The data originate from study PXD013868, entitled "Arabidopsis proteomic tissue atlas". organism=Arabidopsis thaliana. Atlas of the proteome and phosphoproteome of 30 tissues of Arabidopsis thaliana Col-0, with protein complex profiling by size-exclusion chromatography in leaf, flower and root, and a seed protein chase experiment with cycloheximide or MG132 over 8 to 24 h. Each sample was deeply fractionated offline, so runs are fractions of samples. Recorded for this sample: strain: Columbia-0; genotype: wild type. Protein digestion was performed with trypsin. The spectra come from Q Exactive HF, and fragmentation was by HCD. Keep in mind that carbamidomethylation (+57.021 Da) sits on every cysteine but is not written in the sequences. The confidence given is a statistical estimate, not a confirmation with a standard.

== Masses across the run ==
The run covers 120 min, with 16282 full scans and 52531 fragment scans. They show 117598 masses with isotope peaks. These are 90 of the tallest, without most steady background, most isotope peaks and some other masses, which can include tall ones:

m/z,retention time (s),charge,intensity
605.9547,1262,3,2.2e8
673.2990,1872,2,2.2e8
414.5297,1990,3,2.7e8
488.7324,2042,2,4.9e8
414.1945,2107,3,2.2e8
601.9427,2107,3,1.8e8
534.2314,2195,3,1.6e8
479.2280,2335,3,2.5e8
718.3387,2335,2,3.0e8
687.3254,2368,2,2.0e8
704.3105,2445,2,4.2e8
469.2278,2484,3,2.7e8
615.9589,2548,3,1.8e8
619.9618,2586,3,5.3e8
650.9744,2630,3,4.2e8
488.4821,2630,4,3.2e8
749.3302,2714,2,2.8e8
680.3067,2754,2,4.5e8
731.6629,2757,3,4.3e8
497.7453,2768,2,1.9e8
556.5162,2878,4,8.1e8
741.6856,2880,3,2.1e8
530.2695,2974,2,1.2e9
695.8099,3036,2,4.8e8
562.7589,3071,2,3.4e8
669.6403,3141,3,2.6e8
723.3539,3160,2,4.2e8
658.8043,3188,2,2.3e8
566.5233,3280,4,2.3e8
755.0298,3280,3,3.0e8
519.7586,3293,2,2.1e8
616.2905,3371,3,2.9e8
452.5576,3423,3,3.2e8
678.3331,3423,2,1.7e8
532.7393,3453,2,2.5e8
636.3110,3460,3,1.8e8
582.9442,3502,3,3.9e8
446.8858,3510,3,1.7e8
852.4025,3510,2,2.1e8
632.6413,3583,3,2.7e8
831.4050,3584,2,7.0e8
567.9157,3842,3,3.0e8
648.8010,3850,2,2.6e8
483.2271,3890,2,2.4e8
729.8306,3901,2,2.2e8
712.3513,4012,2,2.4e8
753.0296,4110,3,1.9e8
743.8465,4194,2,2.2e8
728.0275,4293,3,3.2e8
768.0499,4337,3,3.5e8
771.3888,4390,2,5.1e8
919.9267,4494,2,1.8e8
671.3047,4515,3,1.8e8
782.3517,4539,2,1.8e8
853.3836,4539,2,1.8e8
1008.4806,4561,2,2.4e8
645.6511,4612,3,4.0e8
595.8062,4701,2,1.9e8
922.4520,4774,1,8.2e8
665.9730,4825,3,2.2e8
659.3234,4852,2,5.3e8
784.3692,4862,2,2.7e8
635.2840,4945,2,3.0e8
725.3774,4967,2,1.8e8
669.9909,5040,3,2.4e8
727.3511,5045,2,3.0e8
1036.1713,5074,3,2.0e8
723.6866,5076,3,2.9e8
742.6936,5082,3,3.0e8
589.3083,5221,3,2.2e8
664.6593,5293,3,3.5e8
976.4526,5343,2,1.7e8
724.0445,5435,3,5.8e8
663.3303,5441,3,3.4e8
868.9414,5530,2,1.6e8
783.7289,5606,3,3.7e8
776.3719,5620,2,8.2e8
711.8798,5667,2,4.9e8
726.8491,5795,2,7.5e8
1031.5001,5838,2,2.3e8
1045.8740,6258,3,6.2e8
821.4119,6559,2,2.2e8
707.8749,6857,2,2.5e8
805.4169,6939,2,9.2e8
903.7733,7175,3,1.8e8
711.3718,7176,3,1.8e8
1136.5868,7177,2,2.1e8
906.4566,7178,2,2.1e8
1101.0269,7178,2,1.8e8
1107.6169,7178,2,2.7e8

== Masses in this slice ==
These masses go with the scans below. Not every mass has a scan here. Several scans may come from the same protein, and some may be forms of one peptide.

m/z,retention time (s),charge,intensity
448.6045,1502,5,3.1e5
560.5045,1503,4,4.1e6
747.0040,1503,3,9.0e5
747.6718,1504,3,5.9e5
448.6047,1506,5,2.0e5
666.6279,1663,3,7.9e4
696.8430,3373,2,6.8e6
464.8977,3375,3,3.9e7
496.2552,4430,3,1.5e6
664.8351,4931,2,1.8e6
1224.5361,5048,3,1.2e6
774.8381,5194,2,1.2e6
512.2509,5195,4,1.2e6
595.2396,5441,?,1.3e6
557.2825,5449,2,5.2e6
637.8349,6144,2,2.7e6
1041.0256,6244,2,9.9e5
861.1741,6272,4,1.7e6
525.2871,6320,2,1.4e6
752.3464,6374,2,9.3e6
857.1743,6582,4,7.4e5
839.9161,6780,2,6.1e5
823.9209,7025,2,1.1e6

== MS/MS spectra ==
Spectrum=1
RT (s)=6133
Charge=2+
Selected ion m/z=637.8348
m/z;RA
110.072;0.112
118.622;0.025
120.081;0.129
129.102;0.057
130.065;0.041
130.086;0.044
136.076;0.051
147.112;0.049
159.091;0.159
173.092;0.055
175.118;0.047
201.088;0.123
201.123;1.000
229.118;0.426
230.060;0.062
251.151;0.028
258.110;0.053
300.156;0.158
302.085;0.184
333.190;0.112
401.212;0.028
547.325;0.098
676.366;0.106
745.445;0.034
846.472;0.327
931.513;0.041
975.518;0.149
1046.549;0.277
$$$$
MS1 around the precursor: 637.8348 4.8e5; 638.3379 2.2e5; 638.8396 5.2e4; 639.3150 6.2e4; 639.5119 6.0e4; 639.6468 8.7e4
Putative peptide: DIAEGIETLWK
ID confidence: 99%
Interpreted peaks: 129.102 [y1-18], 130.086 [y1-17], 147.112 [y1], 159.091 [immonium W], 173.092 [int AE-28], 201.088 [int AE], 201.123 [a2], 229.118 [b2], 258.110 [int AEG], 300.156 [b3], 333.190 [y2], 547.325 [y4], 676.366 [y5], 846.472 [y7], 975.518 [y8], 1046.549 [y9]

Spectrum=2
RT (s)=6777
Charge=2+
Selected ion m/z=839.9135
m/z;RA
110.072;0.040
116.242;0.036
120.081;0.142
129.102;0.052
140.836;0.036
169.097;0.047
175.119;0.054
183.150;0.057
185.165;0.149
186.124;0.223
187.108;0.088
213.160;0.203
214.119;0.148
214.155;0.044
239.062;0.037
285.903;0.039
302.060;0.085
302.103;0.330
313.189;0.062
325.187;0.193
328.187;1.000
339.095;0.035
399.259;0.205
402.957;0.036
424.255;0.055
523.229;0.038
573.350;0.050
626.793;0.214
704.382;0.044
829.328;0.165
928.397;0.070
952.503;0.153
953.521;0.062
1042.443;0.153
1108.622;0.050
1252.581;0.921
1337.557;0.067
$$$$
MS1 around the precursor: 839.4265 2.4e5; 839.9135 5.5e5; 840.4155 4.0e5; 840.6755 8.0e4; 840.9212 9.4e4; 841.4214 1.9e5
Putative peptide: VLDVPLNVCEW(+31.99)FR
ID confidence: 85%
Interpreted peaks: 120.081 [immonium F], 175.119 [y1], 185.165 [a2], 186.124 [int NV-28], 213.160 [b2], 214.119 [int NV], 325.187 [int PLN], 328.187 [b3], 424.255 [int VPLN], 523.229 [y3-17], 626.793 [y9^2+], 829.328 [y5], 928.397 [y6], 1042.443 [y7], 1252.581 [y9]

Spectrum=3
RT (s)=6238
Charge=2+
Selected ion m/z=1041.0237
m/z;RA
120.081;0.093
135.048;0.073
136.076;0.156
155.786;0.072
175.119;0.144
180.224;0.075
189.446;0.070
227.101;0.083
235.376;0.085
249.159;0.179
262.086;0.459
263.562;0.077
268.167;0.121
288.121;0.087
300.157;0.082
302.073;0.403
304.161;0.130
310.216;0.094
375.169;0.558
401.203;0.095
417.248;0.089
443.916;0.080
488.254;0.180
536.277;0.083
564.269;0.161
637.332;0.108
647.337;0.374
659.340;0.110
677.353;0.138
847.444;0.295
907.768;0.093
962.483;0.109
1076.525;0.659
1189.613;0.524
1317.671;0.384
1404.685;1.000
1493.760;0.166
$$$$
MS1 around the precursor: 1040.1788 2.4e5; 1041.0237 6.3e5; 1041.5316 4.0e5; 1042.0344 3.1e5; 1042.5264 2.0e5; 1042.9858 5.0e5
Putative peptide: LYTDALSQLNDSITEIER
ID confidence: 99%
Interpreted peaks: 136.076 [immonium Y], 175.119 [y1], 249.159 [a2], 288.121 [int TDA], 300.157 [int DAL], 304.161 [y2], 401.203 [int TDAL], 417.248 [y3], 536.277 [a5], 564.269 [b5], 647.337 [y5], 659.340 [y11^2+], 677.353 [b6], 962.483 [y8], 1076.525 [y9], 1189.613 [y10], 1317.671 [y11]

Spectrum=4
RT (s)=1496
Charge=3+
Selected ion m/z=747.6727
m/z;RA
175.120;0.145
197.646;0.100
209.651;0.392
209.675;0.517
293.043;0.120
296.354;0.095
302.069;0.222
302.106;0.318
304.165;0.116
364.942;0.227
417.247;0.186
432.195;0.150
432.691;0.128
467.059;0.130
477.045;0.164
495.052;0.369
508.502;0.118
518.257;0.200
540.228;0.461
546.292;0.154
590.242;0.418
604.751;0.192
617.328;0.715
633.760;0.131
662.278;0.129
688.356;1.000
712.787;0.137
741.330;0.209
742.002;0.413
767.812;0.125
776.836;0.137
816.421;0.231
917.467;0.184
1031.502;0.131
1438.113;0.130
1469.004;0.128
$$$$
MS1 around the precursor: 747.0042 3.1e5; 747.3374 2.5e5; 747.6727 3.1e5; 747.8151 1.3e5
Putative peptide: SRHHTEDTDENTQAAEIER picked at isotope +2
ID confidence: 95%
Interpreted peaks: 175.120 [y1], 304.165 [y2], 417.247 [y3], 432.195 [b7^2+], 518.257 [b4], 540.228 [b9^2+], 546.292 [y4], 604.751 [b10^2+], 617.328 [y5], 688.356 [y6], 741.330 [precursor-17^3+], 767.812 [b13-17^2+], 816.421 [y7], 917.467 [y8], 1031.502 [y9]

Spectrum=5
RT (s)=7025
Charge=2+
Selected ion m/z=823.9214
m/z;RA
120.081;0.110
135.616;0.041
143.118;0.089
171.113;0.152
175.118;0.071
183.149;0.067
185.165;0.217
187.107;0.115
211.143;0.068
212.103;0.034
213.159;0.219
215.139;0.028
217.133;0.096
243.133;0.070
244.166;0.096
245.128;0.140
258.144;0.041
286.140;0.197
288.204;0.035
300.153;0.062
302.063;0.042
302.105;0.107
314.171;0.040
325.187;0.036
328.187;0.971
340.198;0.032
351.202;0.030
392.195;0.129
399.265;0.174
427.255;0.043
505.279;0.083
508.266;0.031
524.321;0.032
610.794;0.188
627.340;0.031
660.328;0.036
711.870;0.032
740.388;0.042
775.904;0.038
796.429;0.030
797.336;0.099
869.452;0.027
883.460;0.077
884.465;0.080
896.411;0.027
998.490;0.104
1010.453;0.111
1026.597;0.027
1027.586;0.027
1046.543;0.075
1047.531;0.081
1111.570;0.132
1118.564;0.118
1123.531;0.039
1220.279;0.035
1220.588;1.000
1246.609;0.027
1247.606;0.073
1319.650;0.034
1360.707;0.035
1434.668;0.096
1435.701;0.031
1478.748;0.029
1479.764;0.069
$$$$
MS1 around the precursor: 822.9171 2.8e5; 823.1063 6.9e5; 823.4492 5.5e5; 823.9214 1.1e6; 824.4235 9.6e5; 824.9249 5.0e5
Compared with scan 2, this peptide measures about 31.98 Da lighter. Recurring here: that scan's b2, b3 and y1. Shifted by that mass, divided by the ion's charge: that scan's y5 to 797.336, y6 to 896.411, y7 to 1010.453, y9 to 1220.588, y9^2+ to 610.794.
Putative peptide: VLDVPLNVCEWFR
ID confidence: 99%
Interpreted peaks: 120.081 [immonium F], 175.118 [y1], 183.149 [int PL-28], 185.165 [a2], 211.143 [int PL], 213.159 [b2], 325.187 [int PLN], 328.187 [b3], 427.255 [b4], 508.266 [y3], 610.794 [y9^2+], 660.328 [y10^2+], 797.336 [y5], 896.411 [y6], 1010.453 [y7], 1123.531 [y8], 1220.588 [y9], 1319.650 [y10], 1434.668 [y11]
Looks chimeric with: VAEPFFLLAGPNVIESEEHVLR, charge 3, m/z 822.77; its peaks: 171.113 [b2], 288.204 [y2], 300.153 [b3], 869.452 [y7], 998.490 [y8], 1111.570 [y9], 1478.748 [y13]

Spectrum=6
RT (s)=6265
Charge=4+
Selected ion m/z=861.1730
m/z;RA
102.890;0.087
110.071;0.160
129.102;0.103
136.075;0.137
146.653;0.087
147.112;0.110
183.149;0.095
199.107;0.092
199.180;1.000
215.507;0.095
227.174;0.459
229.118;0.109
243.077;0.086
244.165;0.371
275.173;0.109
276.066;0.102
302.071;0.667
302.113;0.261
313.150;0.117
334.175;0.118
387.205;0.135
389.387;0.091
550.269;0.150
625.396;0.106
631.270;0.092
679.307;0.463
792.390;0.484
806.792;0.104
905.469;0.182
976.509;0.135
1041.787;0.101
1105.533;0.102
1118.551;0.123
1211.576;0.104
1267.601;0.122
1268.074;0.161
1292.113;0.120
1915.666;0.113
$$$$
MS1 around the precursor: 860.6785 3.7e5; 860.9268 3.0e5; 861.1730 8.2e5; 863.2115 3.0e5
Putative peptide: LLCDELLSSSLVHQHLEQCAEAIIEM(+15.99)QQK picked at isotope +3
ID confidence: 60%
Not ruled out: LLCDELLSSSLVHQHLEQ(+0.98)CAEAIIEM(+15.99)QQK picked at isotope +2 (confidence 15%); LLCDELLSSSLVHQ(+0.98)HLEQCAEAIIEM(+15.99)QQK picked at isotope +2 (confidence 15%)
The 1 Da shift has two readings: isotope or deamidation.
Interpreted peaks (top candidate): 110.071 [immonium H], 129.102 [y1-18], 147.112 [y1], 199.180 [a2], 227.174 [b2], 275.173 [y2], 276.066 [int CD], 387.205 [b3], 550.269 [y4], 631.270 [b5], 679.307 [y5], 792.390 [y6], 905.469 [y7], 976.509 [y8], 1118.551 [b10], 1267.601 [b22^2+]

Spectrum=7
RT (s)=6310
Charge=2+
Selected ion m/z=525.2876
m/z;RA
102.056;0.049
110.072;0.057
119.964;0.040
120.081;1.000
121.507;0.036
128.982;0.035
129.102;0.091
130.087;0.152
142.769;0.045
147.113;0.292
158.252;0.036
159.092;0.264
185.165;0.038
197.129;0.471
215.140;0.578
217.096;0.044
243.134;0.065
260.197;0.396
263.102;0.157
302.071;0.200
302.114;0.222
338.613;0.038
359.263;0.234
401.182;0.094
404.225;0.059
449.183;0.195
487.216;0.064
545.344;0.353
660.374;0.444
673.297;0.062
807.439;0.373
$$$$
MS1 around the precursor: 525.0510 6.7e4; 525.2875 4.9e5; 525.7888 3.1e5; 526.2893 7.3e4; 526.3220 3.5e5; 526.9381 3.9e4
Putative peptide: ELFDWVLK
ID confidence: 99%
Interpreted peaks: 102.056 [a1], 120.081 [immonium F], 129.102 [y1-18], 130.087 [y1-17], 147.113 [y1], 159.092 [immonium W], 215.140 [a2], 243.134 [b2], 260.197 [y2], 263.102 [int FD], 302.114 [int DW], 359.263 [y3], 401.182 [int DWV], 404.225 [y6^2+], 449.183 [int FDW], 487.216 [b4-18], 545.344 [y4], 660.374 [y5], 673.297 [b5-18], 807.439 [y6]

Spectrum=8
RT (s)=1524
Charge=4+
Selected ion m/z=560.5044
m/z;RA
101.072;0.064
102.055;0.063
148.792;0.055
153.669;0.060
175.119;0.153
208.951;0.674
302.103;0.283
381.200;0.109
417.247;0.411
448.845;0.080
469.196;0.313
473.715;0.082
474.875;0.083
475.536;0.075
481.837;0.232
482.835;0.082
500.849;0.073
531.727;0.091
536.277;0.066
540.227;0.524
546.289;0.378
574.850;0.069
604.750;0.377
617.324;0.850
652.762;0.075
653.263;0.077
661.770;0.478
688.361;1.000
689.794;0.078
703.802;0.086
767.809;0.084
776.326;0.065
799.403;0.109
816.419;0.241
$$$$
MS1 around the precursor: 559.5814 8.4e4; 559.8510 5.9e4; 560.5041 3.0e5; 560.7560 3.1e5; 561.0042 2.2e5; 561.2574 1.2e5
Putative peptide: SRHHTEDTDENTQAAEIER
ID confidence: 99%
Interpreted peaks: 101.072 [immonium Q], 102.055 [immonium E], 175.119 [y1], 381.200 [b3], 417.247 [y3], 473.715 [b8-18^2+], 540.227 [b9^2+], 546.289 [y4], 604.750 [b10^2+], 617.324 [y5], 652.762 [b11-18^2+], 653.263 [b11-17^2+], 661.770 [b11^2+], 688.361 [y6], 767.809 [b13-17^2+], 776.326 [b13^2+], 799.403 [y7-17], 816.419 [y7]

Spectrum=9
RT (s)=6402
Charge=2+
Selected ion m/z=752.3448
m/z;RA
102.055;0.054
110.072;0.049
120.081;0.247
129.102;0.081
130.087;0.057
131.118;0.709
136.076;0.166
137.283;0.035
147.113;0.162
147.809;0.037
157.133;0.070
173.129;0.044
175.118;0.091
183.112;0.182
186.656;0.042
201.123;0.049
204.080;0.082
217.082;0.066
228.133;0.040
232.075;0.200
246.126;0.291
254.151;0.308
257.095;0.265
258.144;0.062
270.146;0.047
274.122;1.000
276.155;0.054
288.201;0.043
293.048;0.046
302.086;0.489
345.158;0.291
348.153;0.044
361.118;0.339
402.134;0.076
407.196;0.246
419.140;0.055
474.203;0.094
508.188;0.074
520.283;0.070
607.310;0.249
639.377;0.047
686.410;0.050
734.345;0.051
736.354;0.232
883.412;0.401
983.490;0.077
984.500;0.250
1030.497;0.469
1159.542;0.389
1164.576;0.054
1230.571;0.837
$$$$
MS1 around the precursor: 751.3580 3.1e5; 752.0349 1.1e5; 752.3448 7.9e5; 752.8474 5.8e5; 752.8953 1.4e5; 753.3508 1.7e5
Putative peptide: LCAEFFESLMEK
ID confidence: 99%
Interpreted peaks: 102.055 [immonium E], 120.081 [immonium F], 129.102 [y1-18], 130.087 [y1-17], 147.113 [y1], 173.129 [int SL-28], 183.112 [int SL-18], 201.123 [int SL], 204.080 [int CA-28], 217.082 [int ES], 232.075 [int CA], 246.126 [a2], 258.144 [y2-18], 274.122 [b2], 276.155 [y2], 345.158 [b3], 348.153 [int AEF], 361.118 [int CAE], 407.196 [y3], 474.203 [b4], 508.188 [int CAEF], 520.283 [y4], 607.310 [y5], 736.354 [y6], 883.412 [y7], 1030.497 [y8], 1159.542 [y9], 1230.571 [y10]

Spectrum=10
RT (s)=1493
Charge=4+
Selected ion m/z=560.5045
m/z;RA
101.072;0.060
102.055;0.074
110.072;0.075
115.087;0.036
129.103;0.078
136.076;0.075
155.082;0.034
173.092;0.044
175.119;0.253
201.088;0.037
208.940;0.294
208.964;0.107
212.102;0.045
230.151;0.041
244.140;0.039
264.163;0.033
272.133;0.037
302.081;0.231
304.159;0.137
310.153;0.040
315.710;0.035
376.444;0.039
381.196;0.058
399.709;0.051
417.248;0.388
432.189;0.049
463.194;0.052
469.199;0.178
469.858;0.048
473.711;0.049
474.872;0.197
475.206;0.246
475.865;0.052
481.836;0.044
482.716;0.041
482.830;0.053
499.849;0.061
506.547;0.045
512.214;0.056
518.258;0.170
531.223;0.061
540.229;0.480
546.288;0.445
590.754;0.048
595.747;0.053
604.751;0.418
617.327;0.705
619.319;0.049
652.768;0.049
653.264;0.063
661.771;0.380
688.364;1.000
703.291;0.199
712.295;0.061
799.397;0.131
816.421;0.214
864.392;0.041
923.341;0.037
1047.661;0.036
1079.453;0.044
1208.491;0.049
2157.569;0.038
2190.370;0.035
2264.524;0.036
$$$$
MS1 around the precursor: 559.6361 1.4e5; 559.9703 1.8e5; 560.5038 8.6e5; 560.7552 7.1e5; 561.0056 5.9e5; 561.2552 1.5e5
The same precursor as scan 8. Recurring here: scan 8's b10^2+, b11^2+, y1, y3, y4, y5, y6 and y7.
Putative peptide: SRHHTEDTDENTQAAEIER
ID confidence: 99%
Interpreted peaks: 101.072 [immonium Q], 102.055 [immonium E], 110.072 [immonium H], 173.092 [int AE-28], 175.119 [y1], 201.088 [int AE], 244.140 [b2], 304.159 [y2], 310.153 [b5^2+], 381.196 [b3], 399.709 [y7-18^2+], 417.248 [y3], 432.189 [b7^2+], 473.711 [b8-18^2+], 482.716 [b8^2+], 518.258 [b4], 531.223 [b9-18^2+], 540.229 [b9^2+], 546.288 [y4], 595.747 [b10-18^2+], 604.751 [b10^2+], 617.327 [y5], 652.768 [b11-18^2+], 653.264 [b11-17^2+], 661.771 [b11^2+], 688.364 [y6], 703.291 [b12-18^2+], 712.295 [b12^2+], 799.397 [y7-17], 816.421 [y7], 1079.453 [b9], 1208.491 [b10]

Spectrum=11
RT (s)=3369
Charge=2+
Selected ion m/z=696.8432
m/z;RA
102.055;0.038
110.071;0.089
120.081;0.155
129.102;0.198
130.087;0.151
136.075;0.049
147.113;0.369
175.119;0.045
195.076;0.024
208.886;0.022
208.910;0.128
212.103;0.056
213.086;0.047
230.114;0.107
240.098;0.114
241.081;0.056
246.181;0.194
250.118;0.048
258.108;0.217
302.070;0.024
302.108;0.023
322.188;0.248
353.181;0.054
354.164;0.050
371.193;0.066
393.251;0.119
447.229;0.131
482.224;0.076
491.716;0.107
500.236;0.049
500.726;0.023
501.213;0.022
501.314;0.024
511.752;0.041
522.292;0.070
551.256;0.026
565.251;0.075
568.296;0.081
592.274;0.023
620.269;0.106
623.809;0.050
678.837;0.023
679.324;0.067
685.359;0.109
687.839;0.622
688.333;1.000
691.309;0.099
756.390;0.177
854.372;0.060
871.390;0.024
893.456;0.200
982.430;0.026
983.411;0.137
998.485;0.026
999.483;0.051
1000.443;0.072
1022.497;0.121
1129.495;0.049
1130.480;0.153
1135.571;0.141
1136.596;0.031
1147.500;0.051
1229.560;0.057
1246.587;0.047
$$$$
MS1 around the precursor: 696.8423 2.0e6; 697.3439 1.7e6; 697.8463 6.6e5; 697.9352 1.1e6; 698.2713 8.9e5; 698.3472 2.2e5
Putative peptide: QEIEHAYEFVK
ID confidence: 99%
Interpreted peaks: 102.055 [immonium E], 110.071 [immonium H], 120.081 [immonium F], 129.102 [y1-18], 130.087 [y1-17], 136.075 [immonium Y], 147.113 [y1], 230.114 [a2], 240.098 [b2-18], 241.081 [b2-17], 246.181 [y2], 258.108 [b2], 353.181 [b3-18], 354.164 [b3-17], 371.193 [b3], 393.251 [y3], 447.229 [y7^2+], 482.224 [b4-18], 491.716 [b8-18^2+], 500.236 [b4], 500.726 [b8^2+], 501.213 [int EHAY], 511.752 [y8^2+], 522.292 [y4], 565.251 [b9-18^2+], 568.296 [y9^2+], 620.269 [b5-17], 623.809 [y10-18^2+], 685.359 [y5], 687.839 [precursor-18^2+], 688.333 [precursor-17^2+], 691.309 [b6-17], 756.390 [y6], 854.372 [b7-17], 871.390 [b7], 893.456 [y7], 982.430 [b8-18], 983.411 [b8-17], 1000.443 [b8], 1022.497 [y8], 1129.495 [b9-18], 1130.480 [b9-17], 1135.571 [y9], 1147.500 [b9], 1229.560 [b10-17], 1246.587 [b10]

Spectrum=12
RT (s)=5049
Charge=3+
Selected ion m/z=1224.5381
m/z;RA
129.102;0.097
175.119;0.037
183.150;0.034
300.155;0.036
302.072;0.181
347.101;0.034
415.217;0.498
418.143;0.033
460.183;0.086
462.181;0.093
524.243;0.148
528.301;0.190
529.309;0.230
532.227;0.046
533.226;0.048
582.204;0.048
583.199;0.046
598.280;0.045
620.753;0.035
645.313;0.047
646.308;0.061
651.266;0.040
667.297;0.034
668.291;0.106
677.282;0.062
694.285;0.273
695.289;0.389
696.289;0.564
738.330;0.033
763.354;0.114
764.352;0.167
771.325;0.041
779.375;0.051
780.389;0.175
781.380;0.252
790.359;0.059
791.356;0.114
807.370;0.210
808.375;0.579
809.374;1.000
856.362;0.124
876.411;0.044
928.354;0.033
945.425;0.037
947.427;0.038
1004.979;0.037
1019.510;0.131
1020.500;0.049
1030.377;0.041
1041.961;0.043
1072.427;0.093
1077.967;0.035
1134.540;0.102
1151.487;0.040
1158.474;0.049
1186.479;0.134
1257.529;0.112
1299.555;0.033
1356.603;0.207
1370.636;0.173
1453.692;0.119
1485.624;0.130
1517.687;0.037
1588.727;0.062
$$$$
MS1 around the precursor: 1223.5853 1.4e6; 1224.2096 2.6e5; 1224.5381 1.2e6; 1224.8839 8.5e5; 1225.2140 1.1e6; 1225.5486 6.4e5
Putative peptide: SNKPDGGDSGDQVIFAGPETN(+0.98)VEGLNSESNMSFDR
ID confidence: 80%
Not ruled out: SNKPDGGDSGDQVIFAGPETNVEGLNSESNMSFDR picked at isotope +1 (confidence 10%)
The 1 Da shift has two readings: isotope or deamidation.
Interpreted peaks (top candidate): 175.119 [y1], 524.243 [y4], 620.753 [b13-17^2+], 771.325 [b8], 856.362 [y7], 1072.427 [y9], 1077.967 [y20^2+], 1151.487 [y21^2+], 1158.474 [b12], 1186.479 [y10], 1257.529 [b13], 1299.555 [y11], 1356.603 [y12], 1370.636 [b14], 1485.624 [y13], 1517.687 [b15], 1588.727 [b16]

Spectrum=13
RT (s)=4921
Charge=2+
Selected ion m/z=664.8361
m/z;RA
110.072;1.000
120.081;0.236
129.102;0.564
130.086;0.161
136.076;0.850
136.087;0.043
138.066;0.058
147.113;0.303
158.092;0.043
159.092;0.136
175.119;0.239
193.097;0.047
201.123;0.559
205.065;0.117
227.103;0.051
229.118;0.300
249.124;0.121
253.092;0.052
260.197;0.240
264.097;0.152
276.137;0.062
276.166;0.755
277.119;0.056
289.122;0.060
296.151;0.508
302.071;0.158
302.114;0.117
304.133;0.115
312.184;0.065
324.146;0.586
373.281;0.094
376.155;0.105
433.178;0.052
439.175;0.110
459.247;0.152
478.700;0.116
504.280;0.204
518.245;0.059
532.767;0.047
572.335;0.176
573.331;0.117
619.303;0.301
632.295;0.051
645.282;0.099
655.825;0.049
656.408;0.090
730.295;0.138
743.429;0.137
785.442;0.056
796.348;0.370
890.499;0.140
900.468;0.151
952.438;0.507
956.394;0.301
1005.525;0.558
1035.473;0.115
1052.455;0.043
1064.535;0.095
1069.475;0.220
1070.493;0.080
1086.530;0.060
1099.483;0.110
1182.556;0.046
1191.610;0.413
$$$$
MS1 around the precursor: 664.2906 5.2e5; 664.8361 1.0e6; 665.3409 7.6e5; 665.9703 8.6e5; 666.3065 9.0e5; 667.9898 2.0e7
Putative peptide: HWDFSGPELLK
ID confidence: 99%
Interpreted peaks: 110.072 [immonium H], 120.081 [immonium F], 129.102 [y1-18], 130.086 [y1-17], 147.113 [y1], 159.092 [immonium W], 227.103 [int PE], 260.197 [y2], 296.151 [a2], 302.114 [int WD], 324.146 [b2], 373.281 [y3], 439.175 [b3], 478.700 [b8^2+], 655.825 [precursor-18^2+], 730.295 [b6], 743.429 [y7], 890.499 [y8], 956.394 [b8], 1005.525 [y9], 1069.475 [b9], 1182.556 [b10], 1191.610 [y10]

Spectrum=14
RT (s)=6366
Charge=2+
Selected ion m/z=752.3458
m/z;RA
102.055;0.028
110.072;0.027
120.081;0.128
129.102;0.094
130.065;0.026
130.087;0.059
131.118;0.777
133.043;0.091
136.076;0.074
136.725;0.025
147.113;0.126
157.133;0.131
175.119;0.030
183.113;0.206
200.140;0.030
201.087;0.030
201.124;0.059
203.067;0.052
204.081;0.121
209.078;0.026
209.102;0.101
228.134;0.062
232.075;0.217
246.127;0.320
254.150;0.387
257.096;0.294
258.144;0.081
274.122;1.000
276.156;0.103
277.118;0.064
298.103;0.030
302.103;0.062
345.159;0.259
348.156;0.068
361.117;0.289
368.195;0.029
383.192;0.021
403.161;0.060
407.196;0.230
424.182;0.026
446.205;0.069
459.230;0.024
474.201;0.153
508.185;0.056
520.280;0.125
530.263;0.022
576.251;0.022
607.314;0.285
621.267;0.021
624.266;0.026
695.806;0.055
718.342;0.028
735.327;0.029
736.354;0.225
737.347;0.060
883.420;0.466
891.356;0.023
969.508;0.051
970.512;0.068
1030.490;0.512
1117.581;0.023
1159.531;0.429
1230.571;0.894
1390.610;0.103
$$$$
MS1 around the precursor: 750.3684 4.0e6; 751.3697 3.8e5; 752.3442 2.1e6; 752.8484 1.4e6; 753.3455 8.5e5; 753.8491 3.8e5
The same precursor as scan 9. Recurring here: that scan's y3, y4, y5, y6, y7, y8, y9 and y10.
Putative peptide: LCAEFFESLMEK
ID confidence: 99%
Interpreted peaks: 102.055 [immonium E], 120.081 [immonium F], 129.102 [y1-18], 130.087 [y1-17], 133.043 [immonium C(cam)], 147.113 [y1], 183.113 [int SL-18], 201.087 [int AE], 201.124 [int SL], 204.081 [int CA-28], 232.075 [int CA], 246.127 [a2], 258.144 [y2-18], 274.122 [b2], 276.156 [y2], 277.118 [int EF], 345.159 [b3], 348.156 [int AEF], 361.117 [int CAE], 407.196 [y3], 446.205 [a4], 474.201 [b4], 508.185 [int CAEF], 520.280 [y4], 607.314 [y5], 621.267 [b5], 695.806 [y11^2+], 718.342 [y6-18], 736.354 [y6], 883.420 [y7], 1030.490 [y8], 1159.531 [y9], 1230.571 [y10], 1390.610 [y11]

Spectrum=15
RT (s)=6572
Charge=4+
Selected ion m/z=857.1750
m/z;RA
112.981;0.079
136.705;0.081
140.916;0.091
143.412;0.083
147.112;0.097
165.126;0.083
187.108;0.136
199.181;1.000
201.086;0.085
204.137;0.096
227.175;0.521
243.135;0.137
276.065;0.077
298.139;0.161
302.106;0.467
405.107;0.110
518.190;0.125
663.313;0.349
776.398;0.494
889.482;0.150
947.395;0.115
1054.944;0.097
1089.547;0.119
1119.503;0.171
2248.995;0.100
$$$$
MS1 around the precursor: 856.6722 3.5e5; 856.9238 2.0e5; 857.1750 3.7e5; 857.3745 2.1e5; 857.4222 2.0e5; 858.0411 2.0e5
Putative peptide: LLCDELLSSSLVHQHLEQCAEAIIEMQQK picked at isotope +3
ID confidence: 55%
Interpreted peaks: 147.112 [y1], 199.181 [a2], 201.086 [int AE], 227.175 [b2], 243.135 [int EL], 276.065 [int CD], 405.107 [int CDE], 518.190 [int LCDE], 663.313 [y5], 776.398 [y6], 889.482 [y7], 1089.547 [y9]

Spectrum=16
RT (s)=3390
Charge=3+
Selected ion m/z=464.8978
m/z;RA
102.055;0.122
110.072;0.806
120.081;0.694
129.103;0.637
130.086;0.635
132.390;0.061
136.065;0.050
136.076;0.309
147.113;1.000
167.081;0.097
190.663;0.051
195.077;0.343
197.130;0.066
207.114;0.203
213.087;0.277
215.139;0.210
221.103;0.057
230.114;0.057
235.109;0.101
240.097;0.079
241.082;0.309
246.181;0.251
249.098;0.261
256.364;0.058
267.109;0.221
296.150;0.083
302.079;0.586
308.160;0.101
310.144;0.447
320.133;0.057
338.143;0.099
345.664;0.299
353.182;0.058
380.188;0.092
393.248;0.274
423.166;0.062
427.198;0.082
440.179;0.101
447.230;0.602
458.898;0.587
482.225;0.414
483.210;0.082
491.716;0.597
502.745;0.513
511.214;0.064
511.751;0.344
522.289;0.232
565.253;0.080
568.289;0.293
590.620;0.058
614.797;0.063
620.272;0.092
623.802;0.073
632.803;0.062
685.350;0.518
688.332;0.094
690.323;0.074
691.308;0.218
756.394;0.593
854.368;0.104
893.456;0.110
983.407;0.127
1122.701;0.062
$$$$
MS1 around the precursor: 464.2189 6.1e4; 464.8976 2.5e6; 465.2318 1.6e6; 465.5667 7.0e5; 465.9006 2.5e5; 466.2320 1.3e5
The same neutral mass as scan 11, at another charge and at about the same time. Recurring here: that scan's y3, y4, y5, y6, y7, y7^2+, y8^2+ and y9^2+.
Putative peptide: QEIEHAYEFVK
ID confidence: 99%
Interpreted peaks: 102.055 [immonium E], 110.072 [immonium H], 120.081 [immonium F], 129.103 [y1-18], 130.086 [y1-17], 136.076 [immonium Y], 147.113 [y1], 197.130 [y3^2+], 207.114 [int AY-28], 230.114 [a2], 235.109 [int AY], 240.097 [b2-18], 241.082 [b2-17], 246.181 [y2], 249.098 [int EH-18], 267.109 [int EH], 310.144 [b5-18^2+], 320.133 [int EHA-18], 338.143 [int EHA], 345.664 [b6-18^2+], 353.182 [b3-18], 393.248 [y3], 427.198 [b7-18^2+], 440.179 [int YEF], 447.230 [y7^2+], 458.898 [precursor-18^3+], 482.225 [b4-18], 483.210 [b4-17], 491.716 [b8-18^2+], 502.745 [y8-18^2+], 511.751 [y8^2+], 522.289 [y4], 565.253 [b9-18^2+], 568.289 [y9^2+], 614.797 [b10-18^2+], 620.272 [b5-17], 623.802 [b10^2+], 632.803 [y10^2+], 685.350 [y5], 690.323 [b6-18], 691.308 [b6-17], 756.394 [y6], 854.368 [b7-17], 893.456 [y7], 983.407 [b8-17]

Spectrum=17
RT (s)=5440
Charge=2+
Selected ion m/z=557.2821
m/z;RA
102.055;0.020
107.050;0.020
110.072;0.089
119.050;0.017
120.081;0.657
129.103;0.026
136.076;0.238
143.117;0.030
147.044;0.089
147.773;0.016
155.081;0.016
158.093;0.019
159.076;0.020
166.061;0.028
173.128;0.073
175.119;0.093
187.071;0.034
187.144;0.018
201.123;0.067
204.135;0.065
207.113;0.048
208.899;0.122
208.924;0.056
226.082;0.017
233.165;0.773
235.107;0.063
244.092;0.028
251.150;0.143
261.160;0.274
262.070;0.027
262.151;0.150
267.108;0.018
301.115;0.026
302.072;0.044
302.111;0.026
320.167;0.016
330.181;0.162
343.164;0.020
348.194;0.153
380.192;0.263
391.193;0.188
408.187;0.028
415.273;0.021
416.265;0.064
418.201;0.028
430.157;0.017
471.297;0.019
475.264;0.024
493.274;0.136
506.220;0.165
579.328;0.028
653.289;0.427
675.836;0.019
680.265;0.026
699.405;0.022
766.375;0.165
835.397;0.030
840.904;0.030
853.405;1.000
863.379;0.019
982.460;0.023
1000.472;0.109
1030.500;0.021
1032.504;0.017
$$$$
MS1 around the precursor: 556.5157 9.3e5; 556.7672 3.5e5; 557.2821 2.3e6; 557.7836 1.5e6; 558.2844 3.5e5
Putative peptide: LFSLFDESR
ID confidence: 99%
Interpreted peaks: 102.055 [immonium E], 120.081 [immonium F], 158.093 [y1-17], 173.128 [int SL-28], 175.119 [y1], 201.123 [int SL], 207.113 [int FS-28], 233.165 [a2], 235.107 [int FS], 261.160 [b2], 262.151 [y2], 330.181 [b3-18], 348.194 [b3], 391.193 [y3], 418.201 [y7-18^2+], 506.220 [y4], 653.289 [y5], 766.375 [y6], 835.397 [y7-18], 853.405 [y7], 982.460 [y8-18], 1000.472 [y8]

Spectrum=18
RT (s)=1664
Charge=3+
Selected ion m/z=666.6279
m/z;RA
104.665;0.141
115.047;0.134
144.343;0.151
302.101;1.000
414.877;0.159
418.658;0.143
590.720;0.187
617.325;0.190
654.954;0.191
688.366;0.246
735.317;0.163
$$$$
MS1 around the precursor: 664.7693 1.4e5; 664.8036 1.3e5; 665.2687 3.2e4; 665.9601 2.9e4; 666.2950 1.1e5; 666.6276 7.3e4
Putative peptide: HHTEDTDENTQAAEIER picked at isotope +2
ID confidence: 90%
Interpreted peaks: 418.658 [b7^2+], 590.720 [b10^2+], 617.325 [y5], 688.366 [y6]

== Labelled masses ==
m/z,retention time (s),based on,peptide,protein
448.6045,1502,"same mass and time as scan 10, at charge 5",SRHHTEDTDENTQAAEIER,GPA1
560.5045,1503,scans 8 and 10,SRHHTEDTDENTQAAEIER,GPA1
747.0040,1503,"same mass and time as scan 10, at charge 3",SRHHTEDTDENTQAAEIER,GPA1
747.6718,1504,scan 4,SRHHTEDTDENTQAAEIER picked at isotope +2,GPA1
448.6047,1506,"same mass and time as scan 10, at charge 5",SRHHTEDTDENTQAAEIER,GPA1
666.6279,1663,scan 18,HHTEDTDENTQAAEIER picked at isotope +2,GPA1
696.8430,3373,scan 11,QEIEHAYEFVK,GPA1
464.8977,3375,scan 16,QEIEHAYEFVK,GPA1
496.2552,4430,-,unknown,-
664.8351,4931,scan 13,HWDFSGPELLK,Uncharacterized protein At2g18900 (O64620)
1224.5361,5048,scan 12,SNKPDGGDSGDQVIFAGPETN(+0.98)VEGLNSESNMSFDR (uncertain),MBD9
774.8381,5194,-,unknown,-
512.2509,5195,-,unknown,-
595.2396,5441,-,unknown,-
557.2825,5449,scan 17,LFSLFDESR,MBD9
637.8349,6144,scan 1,DIAEGIETLWK,GPA1
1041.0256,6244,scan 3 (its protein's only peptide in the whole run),LYTDALSQLNDSITEIER,pectinesterase (A0A384KIQ2) (rests on one peptide)
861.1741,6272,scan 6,LLCDELLSSSLVHQHLEQCAEAIIEM(+15.99)QQK picked at isotope +3 (uncertain),MBD9
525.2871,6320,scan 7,ELFDWVLK,GPA1
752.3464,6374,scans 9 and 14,LCAEFFESLMEK,Uncharacterized protein At2g18900 (O64620)
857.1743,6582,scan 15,LLCDELLSSSLVHQHLEQCAEAIIEMQQK picked at isotope +3 (uncertain),"MBD9, if the peptide is right"
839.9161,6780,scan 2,VLDVPLNVCEW(+31.99)FR,GPA1
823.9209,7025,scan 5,VLDVPLNVCEWFR,GPA1

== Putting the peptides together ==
- Scans 1, 2, 4, 5, 7, 8, 10, 11, 16 and 18: 6 peptides of Guanine nucleotide-binding protein alpha-1 subunit (GPA1, P18064). These scans cover residues 8-26, 134-144, 266-273, 296-308 and 318-328 of its 383 residues.
- Scans 6, 12 and 17: 3 peptides of Methyl-CpG-binding domain-containing protein 9 (MBD9, Q9SGH2). These scans cover residues 833-841, 1397-1425 and 1941-1975 of its 2176 residues. Scan 15 may belong here too.
- Scans 9, 13 and 14: 2 peptides of Uncharacterized protein At2g18900 (At2g18900, O64620). These scans cover residues 81-91 and 795-806 of its 812 residues.